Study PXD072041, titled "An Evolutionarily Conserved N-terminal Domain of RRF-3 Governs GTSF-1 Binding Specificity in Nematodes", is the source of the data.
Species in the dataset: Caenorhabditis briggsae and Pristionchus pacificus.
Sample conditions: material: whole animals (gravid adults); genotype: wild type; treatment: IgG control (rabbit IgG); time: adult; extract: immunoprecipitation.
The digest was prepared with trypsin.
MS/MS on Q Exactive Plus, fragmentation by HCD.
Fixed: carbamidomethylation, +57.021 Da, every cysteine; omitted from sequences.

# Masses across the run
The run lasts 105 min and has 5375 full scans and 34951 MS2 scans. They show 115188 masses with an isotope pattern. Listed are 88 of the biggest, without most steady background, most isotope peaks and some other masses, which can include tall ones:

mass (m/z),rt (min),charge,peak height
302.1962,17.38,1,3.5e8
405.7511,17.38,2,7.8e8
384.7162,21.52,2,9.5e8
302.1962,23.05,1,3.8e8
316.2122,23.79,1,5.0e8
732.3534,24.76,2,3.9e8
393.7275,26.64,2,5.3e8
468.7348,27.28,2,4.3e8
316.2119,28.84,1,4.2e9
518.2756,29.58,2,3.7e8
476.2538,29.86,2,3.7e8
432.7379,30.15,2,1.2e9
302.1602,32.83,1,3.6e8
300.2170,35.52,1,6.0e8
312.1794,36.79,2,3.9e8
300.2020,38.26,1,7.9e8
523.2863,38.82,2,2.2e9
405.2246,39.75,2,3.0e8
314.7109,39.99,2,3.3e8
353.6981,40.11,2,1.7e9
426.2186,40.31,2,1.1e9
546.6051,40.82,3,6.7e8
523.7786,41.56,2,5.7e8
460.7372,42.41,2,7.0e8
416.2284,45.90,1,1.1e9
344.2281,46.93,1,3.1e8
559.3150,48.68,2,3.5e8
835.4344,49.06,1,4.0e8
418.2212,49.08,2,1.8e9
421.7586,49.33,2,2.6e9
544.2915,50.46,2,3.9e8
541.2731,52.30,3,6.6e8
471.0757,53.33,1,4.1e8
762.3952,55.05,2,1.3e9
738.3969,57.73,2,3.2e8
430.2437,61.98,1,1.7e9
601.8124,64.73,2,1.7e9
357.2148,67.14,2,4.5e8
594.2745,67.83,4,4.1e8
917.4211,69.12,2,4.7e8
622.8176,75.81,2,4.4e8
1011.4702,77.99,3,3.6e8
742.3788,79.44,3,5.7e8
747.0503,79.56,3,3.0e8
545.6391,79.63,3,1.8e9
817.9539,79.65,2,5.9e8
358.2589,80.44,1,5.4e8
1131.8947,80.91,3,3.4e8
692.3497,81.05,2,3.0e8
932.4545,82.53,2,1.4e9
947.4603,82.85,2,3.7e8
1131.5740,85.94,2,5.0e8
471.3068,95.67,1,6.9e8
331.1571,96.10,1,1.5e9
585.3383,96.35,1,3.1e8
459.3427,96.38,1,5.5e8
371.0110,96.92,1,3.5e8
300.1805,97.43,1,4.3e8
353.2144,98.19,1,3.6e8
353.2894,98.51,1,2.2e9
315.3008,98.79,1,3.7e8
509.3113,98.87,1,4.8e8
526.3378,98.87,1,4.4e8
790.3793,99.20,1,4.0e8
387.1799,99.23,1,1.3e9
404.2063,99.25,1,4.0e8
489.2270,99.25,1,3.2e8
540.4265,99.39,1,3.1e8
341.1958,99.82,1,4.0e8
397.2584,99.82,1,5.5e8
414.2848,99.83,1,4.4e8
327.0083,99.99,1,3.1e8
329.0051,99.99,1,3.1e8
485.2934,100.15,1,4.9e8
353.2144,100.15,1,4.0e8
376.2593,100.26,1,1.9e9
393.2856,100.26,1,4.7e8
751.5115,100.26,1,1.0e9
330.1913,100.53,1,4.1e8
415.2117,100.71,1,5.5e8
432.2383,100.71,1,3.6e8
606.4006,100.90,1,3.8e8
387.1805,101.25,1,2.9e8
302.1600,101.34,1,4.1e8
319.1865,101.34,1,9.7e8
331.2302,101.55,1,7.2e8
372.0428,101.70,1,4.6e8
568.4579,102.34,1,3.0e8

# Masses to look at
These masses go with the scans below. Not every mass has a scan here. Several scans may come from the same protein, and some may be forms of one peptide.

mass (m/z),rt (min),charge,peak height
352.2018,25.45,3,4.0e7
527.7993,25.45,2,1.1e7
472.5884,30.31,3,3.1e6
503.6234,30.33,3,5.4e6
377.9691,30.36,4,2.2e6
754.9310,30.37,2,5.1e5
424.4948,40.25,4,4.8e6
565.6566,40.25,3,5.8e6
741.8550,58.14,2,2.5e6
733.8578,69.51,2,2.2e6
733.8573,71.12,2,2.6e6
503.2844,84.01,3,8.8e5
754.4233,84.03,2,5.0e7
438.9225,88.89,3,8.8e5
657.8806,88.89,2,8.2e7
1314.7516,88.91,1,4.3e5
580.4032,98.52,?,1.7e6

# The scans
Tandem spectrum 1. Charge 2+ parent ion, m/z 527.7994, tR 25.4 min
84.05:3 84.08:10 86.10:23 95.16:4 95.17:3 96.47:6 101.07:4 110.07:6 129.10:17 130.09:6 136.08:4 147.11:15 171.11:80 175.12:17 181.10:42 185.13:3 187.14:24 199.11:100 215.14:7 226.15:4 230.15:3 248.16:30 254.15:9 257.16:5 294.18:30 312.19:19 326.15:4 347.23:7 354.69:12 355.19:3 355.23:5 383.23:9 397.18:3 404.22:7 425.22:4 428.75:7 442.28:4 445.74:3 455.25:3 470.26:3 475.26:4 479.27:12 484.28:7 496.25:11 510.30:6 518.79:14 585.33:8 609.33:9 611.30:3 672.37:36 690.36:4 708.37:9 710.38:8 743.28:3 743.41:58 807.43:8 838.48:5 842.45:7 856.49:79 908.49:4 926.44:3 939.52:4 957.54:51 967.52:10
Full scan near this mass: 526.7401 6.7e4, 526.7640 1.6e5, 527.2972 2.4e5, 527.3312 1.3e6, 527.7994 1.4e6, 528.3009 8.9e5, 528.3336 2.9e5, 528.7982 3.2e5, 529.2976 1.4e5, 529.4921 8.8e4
Candidate: PTLASTHVTK
Chance of being right: 0.99
From: Uncharacterized protein (WBGene00111438, A0A454XUG5, Pristionchus pacificus)
Peak labels:
84.05 3 unassigned
84.08 10 imm K-NH3
86.10 23 imm L/I
95.16 4 unassigned
95.17 3 unassigned
96.47 6 unassigned
101.07 4 unassigned
110.07 6 imm H
129.10 17 y1-H2O
130.09 6 y1-NH3
136.08 4 unassigned
147.11 15 y1
171.11 80 a2
175.12 17 unassigned
181.10 42 b2-H2O
185.13 3 internal LA
187.14 24 internal TL-CO
199.11 100 b2
215.14 7 internal TL
226.15 4 unassigned
230.15 3 y2-H2O
248.16 30 y2
254.15 9 unassigned
257.16 5 unassigned
294.18 30 b3-H2O
312.19 19 b3
326.15 4 internal STH
347.23 7 y3
354.69 12 b7^2+
355.19 3 unassigned
355.23 5 a4
383.23 9 b4
397.18 3 internal ASTH
404.22 7 b8^2+
425.22 4 internal STHV
428.75 7 y8^2+
442.28 4 unassigned
445.74 3 b9-H2O^2+
455.25 3 unassigned
470.26 3 b5
475.26 4 unassigned
479.27 12 y9^2+
484.28 7 y4
496.25 11 unassigned
510.30 6 unassigned
518.79 14 p-H2O^2+
585.33 8 y5
609.33 9 unassigned
611.30 3 unassigned
672.37 36 y6
690.36 4 b7-H2O
708.37 9 b7
710.38 8 unassigned
743.28 3 unassigned
743.41 58 y7
807.43 8 b8
838.48 5 y8-H2O
842.45 7 unassigned
856.49 79 y8
908.49 4 b9
926.44 3 unassigned
939.52 4 y9-H2O
957.54 51 y9
967.52 10 unassigned

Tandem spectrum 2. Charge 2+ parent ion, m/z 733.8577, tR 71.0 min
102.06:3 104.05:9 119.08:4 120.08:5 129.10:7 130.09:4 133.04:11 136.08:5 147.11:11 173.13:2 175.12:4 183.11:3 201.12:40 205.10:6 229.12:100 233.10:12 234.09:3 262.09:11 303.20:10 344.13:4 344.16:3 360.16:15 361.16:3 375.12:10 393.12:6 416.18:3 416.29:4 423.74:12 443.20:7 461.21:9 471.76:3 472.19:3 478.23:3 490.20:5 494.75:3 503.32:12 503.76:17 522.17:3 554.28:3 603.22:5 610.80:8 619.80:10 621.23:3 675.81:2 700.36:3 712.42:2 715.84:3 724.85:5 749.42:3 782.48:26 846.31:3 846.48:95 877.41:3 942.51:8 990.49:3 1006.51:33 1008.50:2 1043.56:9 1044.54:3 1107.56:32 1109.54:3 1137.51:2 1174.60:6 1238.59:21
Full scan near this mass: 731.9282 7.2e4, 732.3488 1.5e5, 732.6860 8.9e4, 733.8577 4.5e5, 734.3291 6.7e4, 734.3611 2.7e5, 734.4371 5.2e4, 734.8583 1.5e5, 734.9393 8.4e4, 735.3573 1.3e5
Candidate: VEMTCPM[Oxidation]VSLGVK
Chance of being right: 0.99
From: Uncharacterized protein (WBGene00111438, A0A454XUG5, Pristionchus pacificus)
Peak labels:
102.06 3 imm E
104.05 9 imm M
119.08 4 unassigned
120.08 5 unassigned
129.10 7 y1-H2O
130.09 4 y1-NH3
133.04 11 imm C(cam)
136.08 5 unassigned
147.11 11 y1
173.13 2 unassigned
175.12 4 unassigned
183.11 3 unassigned
201.12 40 a2
205.10 6 internal MT-CO
229.12 100 b2
233.10 12 internal MT
234.09 3 internal TC-CO
262.09 11 internal TC
303.20 10 y3
344.13 4 unassigned
344.16 3 internal PM[Oxidation]V
360.16 15 b3
361.16 3 unassigned
375.12 10 internal MTC-H2O
393.12 6 internal MTC
416.18 3 unassigned
416.29 4 y4
423.74 12 y8^2+
443.20 7 b4-H2O
461.21 9 b4
471.76 3 y9-CH4SO^2+
472.19 3 unassigned
478.23 3 unassigned
490.20 5 unassigned
494.75 3 y9-H2O^2+
503.32 12 y5
503.76 17 y9^2+
522.17 3 internal EMTC
554.28 3 y10^2+
603.22 5 b5-H2O
610.80 8 y11-H2O^2+
619.80 10 y11^2+
621.23 3 b5
675.81 2 y12-NH3^2+
700.36 3 unassigned
712.42 2 unassigned
715.84 3 unassigned
724.85 5 p-H2O^2+
749.42 3 y7
782.48 26 y8-CH4SO
846.31 3 unassigned
846.48 95 y8
877.41 3 unassigned
942.51 8 y9-CH4SO
990.49 3 unassigned
1006.51 33 y9
1008.50 2 unassigned
1043.56 9 y10-CH4SO
1044.54 3 unassigned
1107.56 32 y10
1109.54 3 unassigned
1137.51 2 unassigned
1174.60 6 y11-CH4SO
1238.59 21 y11

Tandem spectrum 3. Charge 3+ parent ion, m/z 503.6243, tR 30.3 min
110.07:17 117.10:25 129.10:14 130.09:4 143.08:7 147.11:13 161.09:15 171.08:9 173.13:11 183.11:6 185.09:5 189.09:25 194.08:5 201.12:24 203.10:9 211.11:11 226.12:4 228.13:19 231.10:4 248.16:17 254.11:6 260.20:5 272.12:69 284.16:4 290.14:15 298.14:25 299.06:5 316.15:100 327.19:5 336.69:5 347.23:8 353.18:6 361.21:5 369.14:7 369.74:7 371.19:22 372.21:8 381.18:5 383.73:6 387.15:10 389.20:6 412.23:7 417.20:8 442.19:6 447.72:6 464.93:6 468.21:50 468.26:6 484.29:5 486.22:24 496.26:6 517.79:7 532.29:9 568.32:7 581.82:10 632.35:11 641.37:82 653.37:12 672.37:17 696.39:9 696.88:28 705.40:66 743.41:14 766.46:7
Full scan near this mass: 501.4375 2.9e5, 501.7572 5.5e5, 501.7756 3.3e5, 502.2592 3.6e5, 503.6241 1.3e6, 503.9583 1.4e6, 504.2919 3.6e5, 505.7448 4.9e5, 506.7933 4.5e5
Against scan 1, this peptide measures about 454.27 Da heavier. Recurring here: that scan's y1, y2, y3, y4, y6 and y7. Shifted by that mass, divided by the ion's charge: that scan's b2 to 653.37 (b6 here), b3 to 766.46 (b7 here), b7^2+ to 581.82 (b11^2+ here).
Candidate: VQARPTLASTHVTK
Chance of being right: 0.99
From: Uncharacterized protein (WBGene00111438, A0A454XUG5, Pristionchus pacificus)
Peak labels:
110.07 17 imm H
117.10 25 unassigned
129.10 14 y1-H2O
130.09 4 y1-NH3
143.08 7 unassigned
147.11 13 y1
161.09 15 unassigned
171.08 9 unassigned
173.13 11 unassigned
183.11 6 unassigned
185.09 5 unassigned
189.09 25 unassigned
194.08 5 unassigned
201.12 24 unassigned
203.10 9 unassigned
211.11 11 b2-NH3
226.12 4 unassigned
228.13 19 b2
231.10 4 unassigned
248.16 17 y2
254.11 6 unassigned
260.20 5 unassigned
272.12 69 unassigned
284.16 4 unassigned
290.14 15 unassigned
298.14 25 unassigned
299.06 5 unassigned
316.15 100 unassigned
327.19 5 b6^2+
336.69 5 y6^2+
347.23 8 y3
353.18 6 unassigned
361.21 5 unassigned
369.14 7 unassigned
369.74 7 unassigned
371.19 22 unassigned
372.21 8 y7^2+
381.18 5 unassigned
383.73 6 b7^2+
387.15 10 unassigned
389.20 6 unassigned
412.23 7 unassigned
417.20 8 unassigned
442.19 6 unassigned
447.72 6 unassigned
464.93 6 unassigned
468.21 50 unassigned
468.26 6 unassigned
484.29 5 y4
486.22 24 unassigned
496.26 6 unassigned
517.79 7 unassigned
532.29 9 unassigned
568.32 7 unassigned
581.82 10 b11^2+
632.35 11 unassigned
641.37 82 y12^2+
653.37 12 b6
672.37 17 y6
696.39 9 y13-H2O^2+
696.88 28 y13-NH3^2+
705.40 66 y13^2+
743.41 14 y7
766.46 7 b7

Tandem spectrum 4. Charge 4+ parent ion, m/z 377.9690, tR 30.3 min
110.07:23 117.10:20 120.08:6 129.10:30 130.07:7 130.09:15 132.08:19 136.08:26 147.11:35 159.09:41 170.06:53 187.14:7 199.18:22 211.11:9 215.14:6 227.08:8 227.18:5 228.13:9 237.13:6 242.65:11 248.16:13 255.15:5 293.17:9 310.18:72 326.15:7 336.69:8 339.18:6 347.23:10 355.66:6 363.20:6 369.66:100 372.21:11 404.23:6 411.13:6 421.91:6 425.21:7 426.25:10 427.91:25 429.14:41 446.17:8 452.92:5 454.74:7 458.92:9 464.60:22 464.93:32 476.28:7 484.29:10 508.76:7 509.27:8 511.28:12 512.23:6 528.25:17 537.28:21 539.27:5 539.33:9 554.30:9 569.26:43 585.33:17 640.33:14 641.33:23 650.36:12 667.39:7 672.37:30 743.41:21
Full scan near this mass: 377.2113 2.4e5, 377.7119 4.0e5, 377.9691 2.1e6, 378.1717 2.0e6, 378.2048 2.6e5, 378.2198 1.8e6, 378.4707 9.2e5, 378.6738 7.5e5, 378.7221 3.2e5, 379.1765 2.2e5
The same neutral mass as scan 3, at another charge and at about the same time. Shared peaks include that scan's y1, y2, y3, y4, y6, y6^2+, y7 and y7^2+.
Candidate: VQARPTLASTHVTK
Chance of being right: 0.99
From: Uncharacterized protein (WBGene00111438, A0A454XUG5, Pristionchus pacificus)
Peak labels:
110.07 23 imm H
117.10 20 unassigned
120.08 6 unassigned
129.10 30 y1-H2O
130.07 7 unassigned
130.09 15 y1-NH3
132.08 19 unassigned
136.08 26 unassigned
147.11 35 y1
159.09 41 unassigned
170.06 53 unassigned
187.14 7 unassigned
199.18 22 unassigned
211.11 9 b2-NH3
215.14 6 unassigned
227.08 8 unassigned
227.18 5 unassigned
228.13 9 b2
237.13 6 unassigned
242.65 11 y4^2+
248.16 13 y2
255.15 5 unassigned
293.17 9 y5^2+
310.18 72 unassigned
326.15 7 internal STH
336.69 8 y6^2+
339.18 6 unassigned
347.23 10 y3
355.66 6 unassigned
363.20 6 y7-H2O^2+
369.66 100 unassigned
372.21 11 y7^2+
404.23 6 y11^3+
411.13 6 unassigned
421.91 6 unassigned
425.21 7 unassigned
426.25 10 internal ARPT
427.91 25 y12^3+
429.14 41 unassigned
446.17 8 unassigned
452.92 5 unassigned
454.74 7 unassigned
458.92 9 unassigned
464.60 22 unassigned
464.93 32 unassigned
476.28 7 unassigned
484.29 10 y4
508.76 7 unassigned
509.27 8 unassigned
511.28 12 unassigned
512.23 6 unassigned
528.25 17 unassigned
537.28 21 unassigned
539.27 5 unassigned
539.33 9 unassigned
554.30 9 unassigned
569.26 43 unassigned
585.33 17 y5
640.33 14 unassigned
641.33 23 unassigned
650.36 12 unassigned
667.39 7 unassigned
672.37 30 y6
743.41 21 y7

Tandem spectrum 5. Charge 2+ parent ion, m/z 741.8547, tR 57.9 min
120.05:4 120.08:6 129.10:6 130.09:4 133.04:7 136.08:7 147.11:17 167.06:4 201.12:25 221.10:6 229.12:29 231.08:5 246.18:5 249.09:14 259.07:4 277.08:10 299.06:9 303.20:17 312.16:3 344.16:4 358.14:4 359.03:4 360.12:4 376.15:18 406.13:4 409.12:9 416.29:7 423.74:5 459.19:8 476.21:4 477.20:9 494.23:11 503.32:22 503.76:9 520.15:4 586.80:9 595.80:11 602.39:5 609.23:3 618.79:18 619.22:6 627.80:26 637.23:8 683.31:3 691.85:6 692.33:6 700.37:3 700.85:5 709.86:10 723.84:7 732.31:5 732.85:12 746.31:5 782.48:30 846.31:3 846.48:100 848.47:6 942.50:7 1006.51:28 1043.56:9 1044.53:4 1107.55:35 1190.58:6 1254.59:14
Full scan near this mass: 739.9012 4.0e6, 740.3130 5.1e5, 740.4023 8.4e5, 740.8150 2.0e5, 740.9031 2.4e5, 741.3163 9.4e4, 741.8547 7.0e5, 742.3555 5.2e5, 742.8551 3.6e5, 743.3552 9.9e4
Relative to scan 2, this peptide measures about 15.99 Da heavier. Recurring here: that scan's y3, y4, y5, y8, y8^2+, y9, y9^2+ and y10. Shifted by that mass, divided by the ion's charge: that scan's b3 to 376.15, b4 to 477.20, b5 to 637.23, y11 to 1254.59, y11^2+ to 627.80.
Candidate: VEM[Oxidation]TCPM[Oxidation]VSLGVK
Chance of being right: 0.99
From: Uncharacterized protein (WBGene00111438, A0A454XUG5, Pristionchus pacificus)
Peak labels:
120.05 4 unassigned
120.08 6 unassigned
129.10 6 y1-H2O
130.09 4 y1-NH3
133.04 7 imm C(cam)
136.08 7 unassigned
147.11 17 y1
167.06 4 unassigned
201.12 25 a2
221.10 6 internal M[Oxidation]T-CO
229.12 29 b2
231.08 5 internal M[Oxidation]T-H2O
246.18 5 y2
249.09 14 internal M[Oxidation]T
259.07 4 internal EM[Oxidation]-H2O
277.08 10 internal EM[Oxidation]
299.06 9 unassigned
303.20 17 y3
312.16 3 b3-CH4SO
344.16 4 internal PM[Oxidation]V
358.14 4 b3-H2O
359.03 4 unassigned
360.12 4 unassigned
376.15 18 b3
406.13 4 unassigned
409.12 9 internal M[Oxidation]TC
416.29 7 y4
423.74 5 y8^2+
459.19 8 b4-H2O
476.21 4 unassigned
477.20 9 b4
494.23 11 unassigned
503.32 22 y5
503.76 9 y9^2+
520.15 4 unassigned
586.80 9 unassigned
595.80 11 y11-CH4SO^2+
602.39 5 y6
609.23 3 a5
618.79 18 y11-H2O^2+
619.22 6 b5-H2O
627.80 26 y11^2+
637.23 8 b5
683.31 3 y12-H2O^2+
691.85 6 unassigned
692.33 6 unassigned
700.37 3 unassigned
700.85 5 unassigned
709.86 10 p-CH4SO^2+
723.84 7 unassigned
732.31 5 unassigned
732.85 12 p-H2O^2+
746.31 5 unassigned
782.48 30 y8-CH4SO
846.31 3 unassigned
846.48 100 y8
848.47 6 unassigned
942.50 7 y9-CH4SO
1006.51 28 y9
1043.56 9 y10-CH4SO
1044.53 4 unassigned
1107.55 35 y10
1190.58 6 unassigned
1254.59 14 y11

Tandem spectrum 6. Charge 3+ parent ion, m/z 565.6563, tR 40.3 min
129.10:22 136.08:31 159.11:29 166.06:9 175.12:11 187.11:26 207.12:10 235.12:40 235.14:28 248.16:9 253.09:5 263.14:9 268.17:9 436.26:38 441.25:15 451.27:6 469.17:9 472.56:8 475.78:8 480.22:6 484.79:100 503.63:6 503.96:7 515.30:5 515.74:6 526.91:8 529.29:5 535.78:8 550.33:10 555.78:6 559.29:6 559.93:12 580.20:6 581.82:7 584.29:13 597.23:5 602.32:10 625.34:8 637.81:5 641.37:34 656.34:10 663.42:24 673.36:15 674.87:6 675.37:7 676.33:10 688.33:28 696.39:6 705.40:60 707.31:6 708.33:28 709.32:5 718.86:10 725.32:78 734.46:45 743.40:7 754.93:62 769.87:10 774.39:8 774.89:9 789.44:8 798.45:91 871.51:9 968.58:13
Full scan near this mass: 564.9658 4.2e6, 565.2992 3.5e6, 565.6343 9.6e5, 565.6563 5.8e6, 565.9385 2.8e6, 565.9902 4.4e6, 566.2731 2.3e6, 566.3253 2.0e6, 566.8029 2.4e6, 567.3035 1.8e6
Relative to scan 3, this peptide measures about 186.10 Da heavier. Shared peaks include that scan's y2, y7 and y13^2+. Moved by the same mass, divided by the ion's charge: that scan's b11^2+ to 674.87 (b13^2+ here).
Candidate: VSVQARPTLASTHVTK
Chance of being right: 0.90
From: Uncharacterized protein (WBGene00111438, A0A454XUG5, Pristionchus pacificus)
Peak labels:
129.10 22 y1-H2O
136.08 31 unassigned
159.11 29 a2
166.06 9 unassigned
175.12 11 unassigned
187.11 26 b2
207.12 10 unassigned
235.12 40 unassigned
235.14 28 unassigned
248.16 9 y2
253.09 5 unassigned
263.14 9 unassigned
268.17 9 b3-H2O
436.26 38 unassigned
441.25 15 unassigned
451.27 6 unassigned
469.17 9 unassigned
472.56 8 unassigned
475.78 8 unassigned
480.22 6 unassigned
484.79 100 unassigned
503.63 6 y14^3+
503.96 7 y14^3+ isotope
515.30 5 unassigned
515.74 6 unassigned
526.91 8 unassigned
529.29 5 unassigned
535.78 8 unassigned
550.33 10 unassigned
555.78 6 unassigned
559.29 6 unassigned
559.93 12 unassigned
580.20 6 unassigned
581.82 7 unassigned
584.29 13 unassigned
597.23 5 unassigned
602.32 10 unassigned
625.34 8 unassigned
637.81 5 unassigned
641.37 34 unassigned
656.34 10 unassigned
663.42 24 unassigned
673.36 15 unassigned
674.87 6 b13^2+
675.37 7 b13^2+ isotope
676.33 10 unassigned
688.33 28 unassigned
696.39 6 y13-H2O^2+
705.40 60 y13^2+
707.31 6 unassigned
708.33 28 unassigned
709.32 5 unassigned
718.86 10 unassigned
725.32 78 unassigned
734.46 45 unassigned
743.40 7 y7
754.93 62 y14^2+
769.87 10 unassigned
774.39 8 unassigned
774.89 9 unassigned
789.44 8 y15-H2O^2+
798.45 91 y15^2+
871.51 9 unassigned
968.58 13 unassigned
Likely co-fragmented peptide: KQSEHDPHALVYIR/3 at m/z 564.97, with y1 = 175.12, y3 = 451.27, y4 = 550.33, y5 = 663.42, b6 = 725.32, y6 = 734.46, y7 = 871.51, y8 = 968.58

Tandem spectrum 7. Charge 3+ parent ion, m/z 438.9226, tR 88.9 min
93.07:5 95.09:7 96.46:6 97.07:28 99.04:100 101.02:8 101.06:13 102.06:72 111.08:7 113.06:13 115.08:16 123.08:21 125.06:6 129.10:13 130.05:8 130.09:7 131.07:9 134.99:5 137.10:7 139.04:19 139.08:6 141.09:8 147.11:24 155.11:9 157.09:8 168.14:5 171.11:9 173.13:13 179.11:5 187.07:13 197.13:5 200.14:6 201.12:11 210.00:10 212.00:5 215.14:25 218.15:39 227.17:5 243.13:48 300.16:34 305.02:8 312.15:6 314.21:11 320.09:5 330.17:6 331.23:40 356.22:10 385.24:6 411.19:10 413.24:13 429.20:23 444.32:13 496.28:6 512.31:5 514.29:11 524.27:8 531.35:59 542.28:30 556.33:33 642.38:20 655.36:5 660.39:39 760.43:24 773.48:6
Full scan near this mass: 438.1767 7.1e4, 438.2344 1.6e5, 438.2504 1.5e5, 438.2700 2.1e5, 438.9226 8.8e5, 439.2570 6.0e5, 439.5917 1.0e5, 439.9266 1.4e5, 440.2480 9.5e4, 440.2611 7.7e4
Candidate: IELGEIESILAK
Chance of being right: 0.99
From: Uncharacterized protein (WBGene00111438, A0A454XUG5, Pristionchus pacificus)
Peak labels:
93.07 5 unassigned
95.09 7 unassigned
96.46 6 unassigned
97.07 28 unassigned
99.04 100 unassigned
101.02 8 unassigned
101.06 13 unassigned
102.06 72 imm E
111.08 7 unassigned
113.06 13 unassigned
115.08 16 unassigned
123.08 21 unassigned
125.06 6 unassigned
129.10 13 y1-H2O
130.05 8 unassigned
130.09 7 y1-NH3
131.07 9 unassigned
134.99 5 unassigned
137.10 7 unassigned
139.04 19 unassigned
139.08 6 unassigned
141.09 8 unassigned
147.11 24 y1
155.11 9 unassigned
157.09 8 unassigned
168.14 5 unassigned
171.11 9 unassigned
173.13 13 unassigned
179.11 5 unassigned
187.07 13 unassigned
197.13 5 unassigned
200.14 6 y2-H2O
201.12 11 y2-NH3
210.00 10 unassigned
212.00 5 unassigned
215.14 25 a2
218.15 39 y2
227.17 5 unassigned
243.13 48 b2
300.16 34 internal ELG
305.02 8 unassigned
312.15 6 internal IES-H2O
314.21 11 y3-NH3
320.09 5 unassigned
330.17 6 internal IES
331.23 40 y3
356.22 10 b3
385.24 6 a4
411.19 10 unassigned
413.24 13 b4
429.20 23 internal ELGE
444.32 13 y4
496.28 6 unassigned
512.31 5 unassigned
514.29 11 a5
524.27 8 b5-H2O
531.35 59 y5
542.28 30 b5
556.33 33 unassigned
642.38 20 y6-H2O
655.36 5 b6
660.39 39 y6
760.43 24 unassigned
773.48 6 y7

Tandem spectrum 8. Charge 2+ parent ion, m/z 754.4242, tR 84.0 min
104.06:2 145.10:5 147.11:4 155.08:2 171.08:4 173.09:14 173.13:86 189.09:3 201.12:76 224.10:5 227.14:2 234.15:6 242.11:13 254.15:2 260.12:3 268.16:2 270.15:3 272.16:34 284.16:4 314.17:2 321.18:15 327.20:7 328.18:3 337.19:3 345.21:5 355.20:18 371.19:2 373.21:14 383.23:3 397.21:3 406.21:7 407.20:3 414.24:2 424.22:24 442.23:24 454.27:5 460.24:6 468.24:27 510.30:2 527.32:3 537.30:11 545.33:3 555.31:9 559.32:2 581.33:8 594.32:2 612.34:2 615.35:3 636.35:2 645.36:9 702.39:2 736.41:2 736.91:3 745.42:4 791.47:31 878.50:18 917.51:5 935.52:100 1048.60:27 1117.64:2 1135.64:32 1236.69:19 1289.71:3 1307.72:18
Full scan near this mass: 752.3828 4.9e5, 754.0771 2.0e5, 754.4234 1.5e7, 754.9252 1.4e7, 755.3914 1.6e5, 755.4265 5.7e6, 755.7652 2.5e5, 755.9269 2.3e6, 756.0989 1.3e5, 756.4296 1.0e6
Candidate: SIATSIGSPLIFSSK
Chance of being right: 0.99
From: Uncharacterized protein (WBGene00111438, A0A454XUG5, Pristionchus pacificus)
Peak labels:
104.06 2 unassigned
145.10 5 internal AT-CO
147.11 4 y1
155.08 2 internal AT-H2O
171.08 4 internal TS-H2O
173.09 14 internal AT
173.13 86 a2
189.09 3 internal TS
201.12 76 b2
224.10 5 internal GSP-H2O
227.14 2 unassigned
234.15 6 y2
242.11 13 internal GSP
254.15 2 b3-H2O
260.12 3 internal ATS
268.16 2 unassigned
270.15 3 unassigned
272.16 34 b3
284.16 4 unassigned
314.17 2 unassigned
321.18 15 y3
327.20 7 unassigned
328.18 3 unassigned
337.19 3 unassigned
345.21 5 a4
355.20 18 b4-H2O
371.19 2 unassigned
373.21 14 b4
383.23 3 unassigned
397.21 3 unassigned
406.21 7 unassigned
407.20 3 unassigned
414.24 2 unassigned
424.22 24 unassigned
442.23 24 b5-H2O
454.27 5 unassigned
460.24 6 b5
468.24 27 y4
510.30 2 unassigned
527.32 3 unassigned
537.30 11 unassigned
545.33 3 unassigned
555.31 9 b6-H2O
559.32 2 y11-H2O^2+
581.33 8 y5
594.32 2 unassigned
612.34 2 b7-H2O
615.35 3 unassigned
636.35 2 unassigned
645.36 9 y13-H2O^2+
702.39 2 y14-NH3^2+
736.41 2 unassigned
736.91 3 unassigned
745.42 4 p-H2O^2+
791.47 31 y7
878.50 18 y8
917.51 5 y9-H2O
935.52 100 y9
1048.60 27 y10
1117.64 2 unassigned
1135.64 32 y11
1236.69 19 y12
1289.71 3 y13-H2O
1307.72 18 y13

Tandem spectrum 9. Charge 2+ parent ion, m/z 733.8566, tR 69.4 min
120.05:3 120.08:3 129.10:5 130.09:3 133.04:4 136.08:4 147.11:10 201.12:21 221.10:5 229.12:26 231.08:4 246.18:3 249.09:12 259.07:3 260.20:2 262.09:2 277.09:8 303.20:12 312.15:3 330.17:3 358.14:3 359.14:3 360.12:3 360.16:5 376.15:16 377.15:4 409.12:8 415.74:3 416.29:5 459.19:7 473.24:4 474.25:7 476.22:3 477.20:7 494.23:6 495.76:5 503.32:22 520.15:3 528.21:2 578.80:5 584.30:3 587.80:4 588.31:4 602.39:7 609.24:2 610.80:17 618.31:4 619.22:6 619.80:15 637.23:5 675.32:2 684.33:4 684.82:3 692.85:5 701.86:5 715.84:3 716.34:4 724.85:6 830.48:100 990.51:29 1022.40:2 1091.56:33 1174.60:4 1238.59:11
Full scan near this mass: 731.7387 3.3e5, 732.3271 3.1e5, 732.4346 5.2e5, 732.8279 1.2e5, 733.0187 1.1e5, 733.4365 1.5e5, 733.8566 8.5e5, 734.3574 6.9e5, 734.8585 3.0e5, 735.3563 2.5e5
Same precursor as scan 2, but 2 min earlier. A modification may sit on another residue here, which would move the fragments between the two sites. The peaks in common include scan 2's b2, y1, y3, y4, y5, y11 and y11^2+.
Candidate: VEM[Oxidation]TCPMVSLGVK
Chance of being right: 0.99
From: Uncharacterized protein (WBGene00111438, A0A454XUG5, Pristionchus pacificus)
Peak labels:
120.05 3 unassigned
120.08 3 unassigned
129.10 5 y1-H2O
130.09 3 y1-NH3
133.04 4 imm C(cam)
136.08 4 unassigned
147.11 10 y1
201.12 21 a2
221.10 5 internal M[Oxidation]T-CO
229.12 26 b2
231.08 4 internal M[Oxidation]T-H2O
246.18 3 y2
249.09 12 internal M[Oxidation]T
259.07 3 internal EM[Oxidation]-H2O
260.20 2 unassigned
262.09 2 internal TC
277.09 8 internal EM[Oxidation]
303.20 12 y3
312.15 3 b3-CH4SO
330.17 3 unassigned
358.14 3 b3-H2O
359.14 3 internal TCP
360.12 3 unassigned
360.16 5 unassigned
376.15 16 b3
377.15 4 unassigned
409.12 8 internal M[Oxidation]TC
415.74 3 y8^2+
416.29 5 y4
459.19 7 b4-H2O
473.24 4 unassigned
474.25 7 unassigned
476.22 3 unassigned
477.20 7 b4
494.23 6 unassigned
495.76 5 y9^2+
503.32 22 y5
520.15 3 unassigned
528.21 2 unassigned
578.80 5 unassigned
584.30 3 unassigned
587.80 4 y11-CH4SO^2+
588.31 4 unassigned
602.39 7 y6
609.24 2 a5
610.80 17 y11-H2O^2+
618.31 4 unassigned
619.22 6 b5-H2O
619.80 15 y11^2+
637.23 5 b5
675.32 2 y12-H2O^2+
684.33 4 y12^2+
684.82 3 unassigned
692.85 5 unassigned
701.86 5 p-CH4SO^2+
715.84 3 unassigned
716.34 4 unassigned
724.85 6 p-H2O^2+
830.48 100 y8
990.51 29 y9
1022.40 2 unassigned
1091.56 33 y10
1174.60 4 y11-CH4SO
1238.59 11 y11

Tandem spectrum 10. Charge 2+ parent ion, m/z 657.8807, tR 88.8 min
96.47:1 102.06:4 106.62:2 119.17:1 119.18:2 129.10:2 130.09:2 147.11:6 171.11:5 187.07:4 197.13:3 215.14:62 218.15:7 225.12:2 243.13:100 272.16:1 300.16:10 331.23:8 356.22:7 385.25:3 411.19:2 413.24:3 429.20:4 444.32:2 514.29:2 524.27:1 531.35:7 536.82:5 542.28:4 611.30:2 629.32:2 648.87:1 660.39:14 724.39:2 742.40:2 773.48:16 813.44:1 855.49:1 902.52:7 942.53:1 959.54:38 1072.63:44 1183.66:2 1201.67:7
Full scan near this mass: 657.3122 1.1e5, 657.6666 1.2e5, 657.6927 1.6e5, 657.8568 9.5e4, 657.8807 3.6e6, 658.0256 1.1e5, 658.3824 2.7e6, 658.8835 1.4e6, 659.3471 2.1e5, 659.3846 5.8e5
The same neutral mass as scan 7, in a different charge state and at about the same time. The peaks in common include that scan's b5, y1, y2, y3, y4, y5, y6 and y7.
Candidate: IELGEIESILAK
Chance of being right: 0.99
From: Uncharacterized protein (WBGene00111438, A0A454XUG5, Pristionchus pacificus)
Peak labels:
96.47 1 unassigned
102.06 4 imm E
106.62 2 unassigned
119.17 1 unassigned
119.18 2 unassigned
129.10 2 y1-H2O
130.09 2 y1-NH3
147.11 6 y1
171.11 5 internal LG
187.07 4 internal GE
197.13 3 unassigned
215.14 62 a2
218.15 7 y2
225.12 2 b2-H2O
243.13 100 b2
272.16 1 unassigned
300.16 10 internal ELG
331.23 8 y3
356.22 7 b3
385.25 3 a4
411.19 2 unassigned
413.24 3 b4
429.20 4 internal ELGE
444.32 2 y4
514.29 2 a5
524.27 1 b5-H2O
531.35 7 y5
536.82 5 y10^2+
542.28 4 b5
611.30 2 unassigned
629.32 2 unassigned
648.87 1 p-H2O^2+
660.39 14 y6
724.39 2 unassigned
742.40 2 unassigned
773.48 16 y7
813.44 1 unassigned
855.49 1 unassigned
902.52 7 y8
942.53 1 unassigned
959.54 38 y9
1072.63 44 y10
1183.66 2 y11-H2O
1201.67 7 y11

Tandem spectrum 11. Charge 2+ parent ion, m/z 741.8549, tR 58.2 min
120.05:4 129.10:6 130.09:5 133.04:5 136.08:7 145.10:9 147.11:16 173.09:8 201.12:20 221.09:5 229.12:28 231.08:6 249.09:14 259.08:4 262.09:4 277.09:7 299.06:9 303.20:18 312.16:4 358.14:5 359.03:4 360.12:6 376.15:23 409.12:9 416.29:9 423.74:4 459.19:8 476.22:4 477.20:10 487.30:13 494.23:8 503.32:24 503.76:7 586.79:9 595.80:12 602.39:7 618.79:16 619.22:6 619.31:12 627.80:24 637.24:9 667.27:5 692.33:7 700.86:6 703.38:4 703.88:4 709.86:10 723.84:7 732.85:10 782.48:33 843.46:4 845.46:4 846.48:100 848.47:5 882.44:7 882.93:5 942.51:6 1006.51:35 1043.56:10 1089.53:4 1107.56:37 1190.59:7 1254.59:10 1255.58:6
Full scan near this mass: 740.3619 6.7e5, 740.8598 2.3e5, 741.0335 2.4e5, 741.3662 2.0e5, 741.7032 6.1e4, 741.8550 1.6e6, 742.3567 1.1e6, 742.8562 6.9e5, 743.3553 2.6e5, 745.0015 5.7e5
The same precursor as scan 5 and at about the same time. Recurring here: scan 5's y6, y8, y8^2+, y9, y9^2+, y10, y11 and y11^2+.
Candidate: VEM[Oxidation]TCPM[Oxidation]VSLGVK
Chance of being right: 0.99
From: Uncharacterized protein (WBGene00111438, A0A454XUG5, Pristionchus pacificus)
Peak labels:
120.05 4 unassigned
129.10 6 y1-H2O
130.09 5 y1-NH3
133.04 5 imm C(cam)
136.08 7 unassigned
145.10 9 unassigned
147.11 16 y1
173.09 8 unassigned
201.12 20 a2
221.09 5 internal M[Oxidation]T-CO
229.12 28 b2
231.08 6 internal M[Oxidation]T-H2O
249.09 14 internal M[Oxidation]T
259.08 4 internal EM[Oxidation]-H2O
262.09 4 internal TC
277.09 7 internal EM[Oxidation]
299.06 9 unassigned
303.20 18 y3
312.16 4 b3-CH4SO
358.14 5 b3-H2O
359.03 4 unassigned
360.12 6 unassigned
376.15 23 b3
409.12 9 internal M[Oxidation]TC
416.29 9 y4
423.74 4 y8^2+
459.19 8 b4-H2O
476.22 4 unassigned
477.20 10 b4
487.30 13 unassigned
494.23 8 unassigned
503.32 24 y5
503.76 7 y9^2+
586.79 9 unassigned
595.80 12 y11-CH4SO^2+
602.39 7 y6
618.79 16 y11-H2O^2+
619.22 6 b5-H2O
619.31 12 unassigned
627.80 24 y11^2+
637.24 9 b5
667.27 5 unassigned
692.33 7 y12^2+
700.86 6 unassigned
703.38 4 unassigned
703.88 4 unassigned
709.86 10 p-CH4SO^2+
723.84 7 unassigned
732.85 10 p-H2O^2+
782.48 33 y8-CH4SO
843.46 4 unassigned
845.46 4 unassigned
846.48 100 y8
848.47 5 unassigned
882.44 7 unassigned
882.93 5 unassigned
942.51 6 y9-CH4SO
1006.51 35 y9
1043.56 10 y10-CH4SO
1089.53 4 unassigned
1107.56 37 y10
1190.59 7 y11-CH4SO
1254.59 10 y11
1255.58 6 unassigned

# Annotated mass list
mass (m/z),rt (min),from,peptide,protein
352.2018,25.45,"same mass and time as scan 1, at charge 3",PTLASTHVTK,Uncharacterized protein (A0A454XUG5)
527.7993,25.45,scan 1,PTLASTHVTK,Uncharacterized protein (A0A454XUG5)
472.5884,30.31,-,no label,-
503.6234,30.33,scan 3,VQARPTLASTHVTK,Uncharacterized protein (A0A454XUG5)
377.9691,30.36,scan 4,VQARPTLASTHVTK,Uncharacterized protein (A0A454XUG5)
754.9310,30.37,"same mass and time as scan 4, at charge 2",VQARPTLASTHVTK,Uncharacterized protein (A0A454XUG5)
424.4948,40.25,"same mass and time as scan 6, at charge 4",VSVQARPTLASTHVTK,Uncharacterized protein (A0A454XUG5)
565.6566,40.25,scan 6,VSVQARPTLASTHVTK,Uncharacterized protein (A0A454XUG5)
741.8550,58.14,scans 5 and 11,VEM[Oxidation]TCPM[Oxidation]VSLGVK,Uncharacterized protein (A0A454XUG5)
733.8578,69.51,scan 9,VEM[Oxidation]TCPMVSLGVK,Uncharacterized protein (A0A454XUG5)
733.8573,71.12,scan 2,VEMTCPM[Oxidation]VSLGVK,Uncharacterized protein (A0A454XUG5)
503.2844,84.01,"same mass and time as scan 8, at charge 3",SIATSIGSPLIFSSK,Uncharacterized protein (A0A454XUG5)
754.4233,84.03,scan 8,SIATSIGSPLIFSSK,Uncharacterized protein (A0A454XUG5)
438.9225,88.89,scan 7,IELGEIESILAK,Uncharacterized protein (A0A454XUG5)
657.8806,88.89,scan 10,IELGEIESILAK,Uncharacterized protein (A0A454XUG5)
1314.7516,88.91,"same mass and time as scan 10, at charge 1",IELGEIESILAK,Uncharacterized protein (A0A454XUG5)
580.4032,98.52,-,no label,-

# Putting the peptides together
- Scans 1, 2, 3, 4, 5, 6, 7, 8, 9, 10 and 11: 6 peptides of Uncharacterized protein (WBGene00111438, A0A454XUG5, Pristionchus pacificus). These scans cover residues 845-856, 874-888 and 916-944 of its 1709 residues.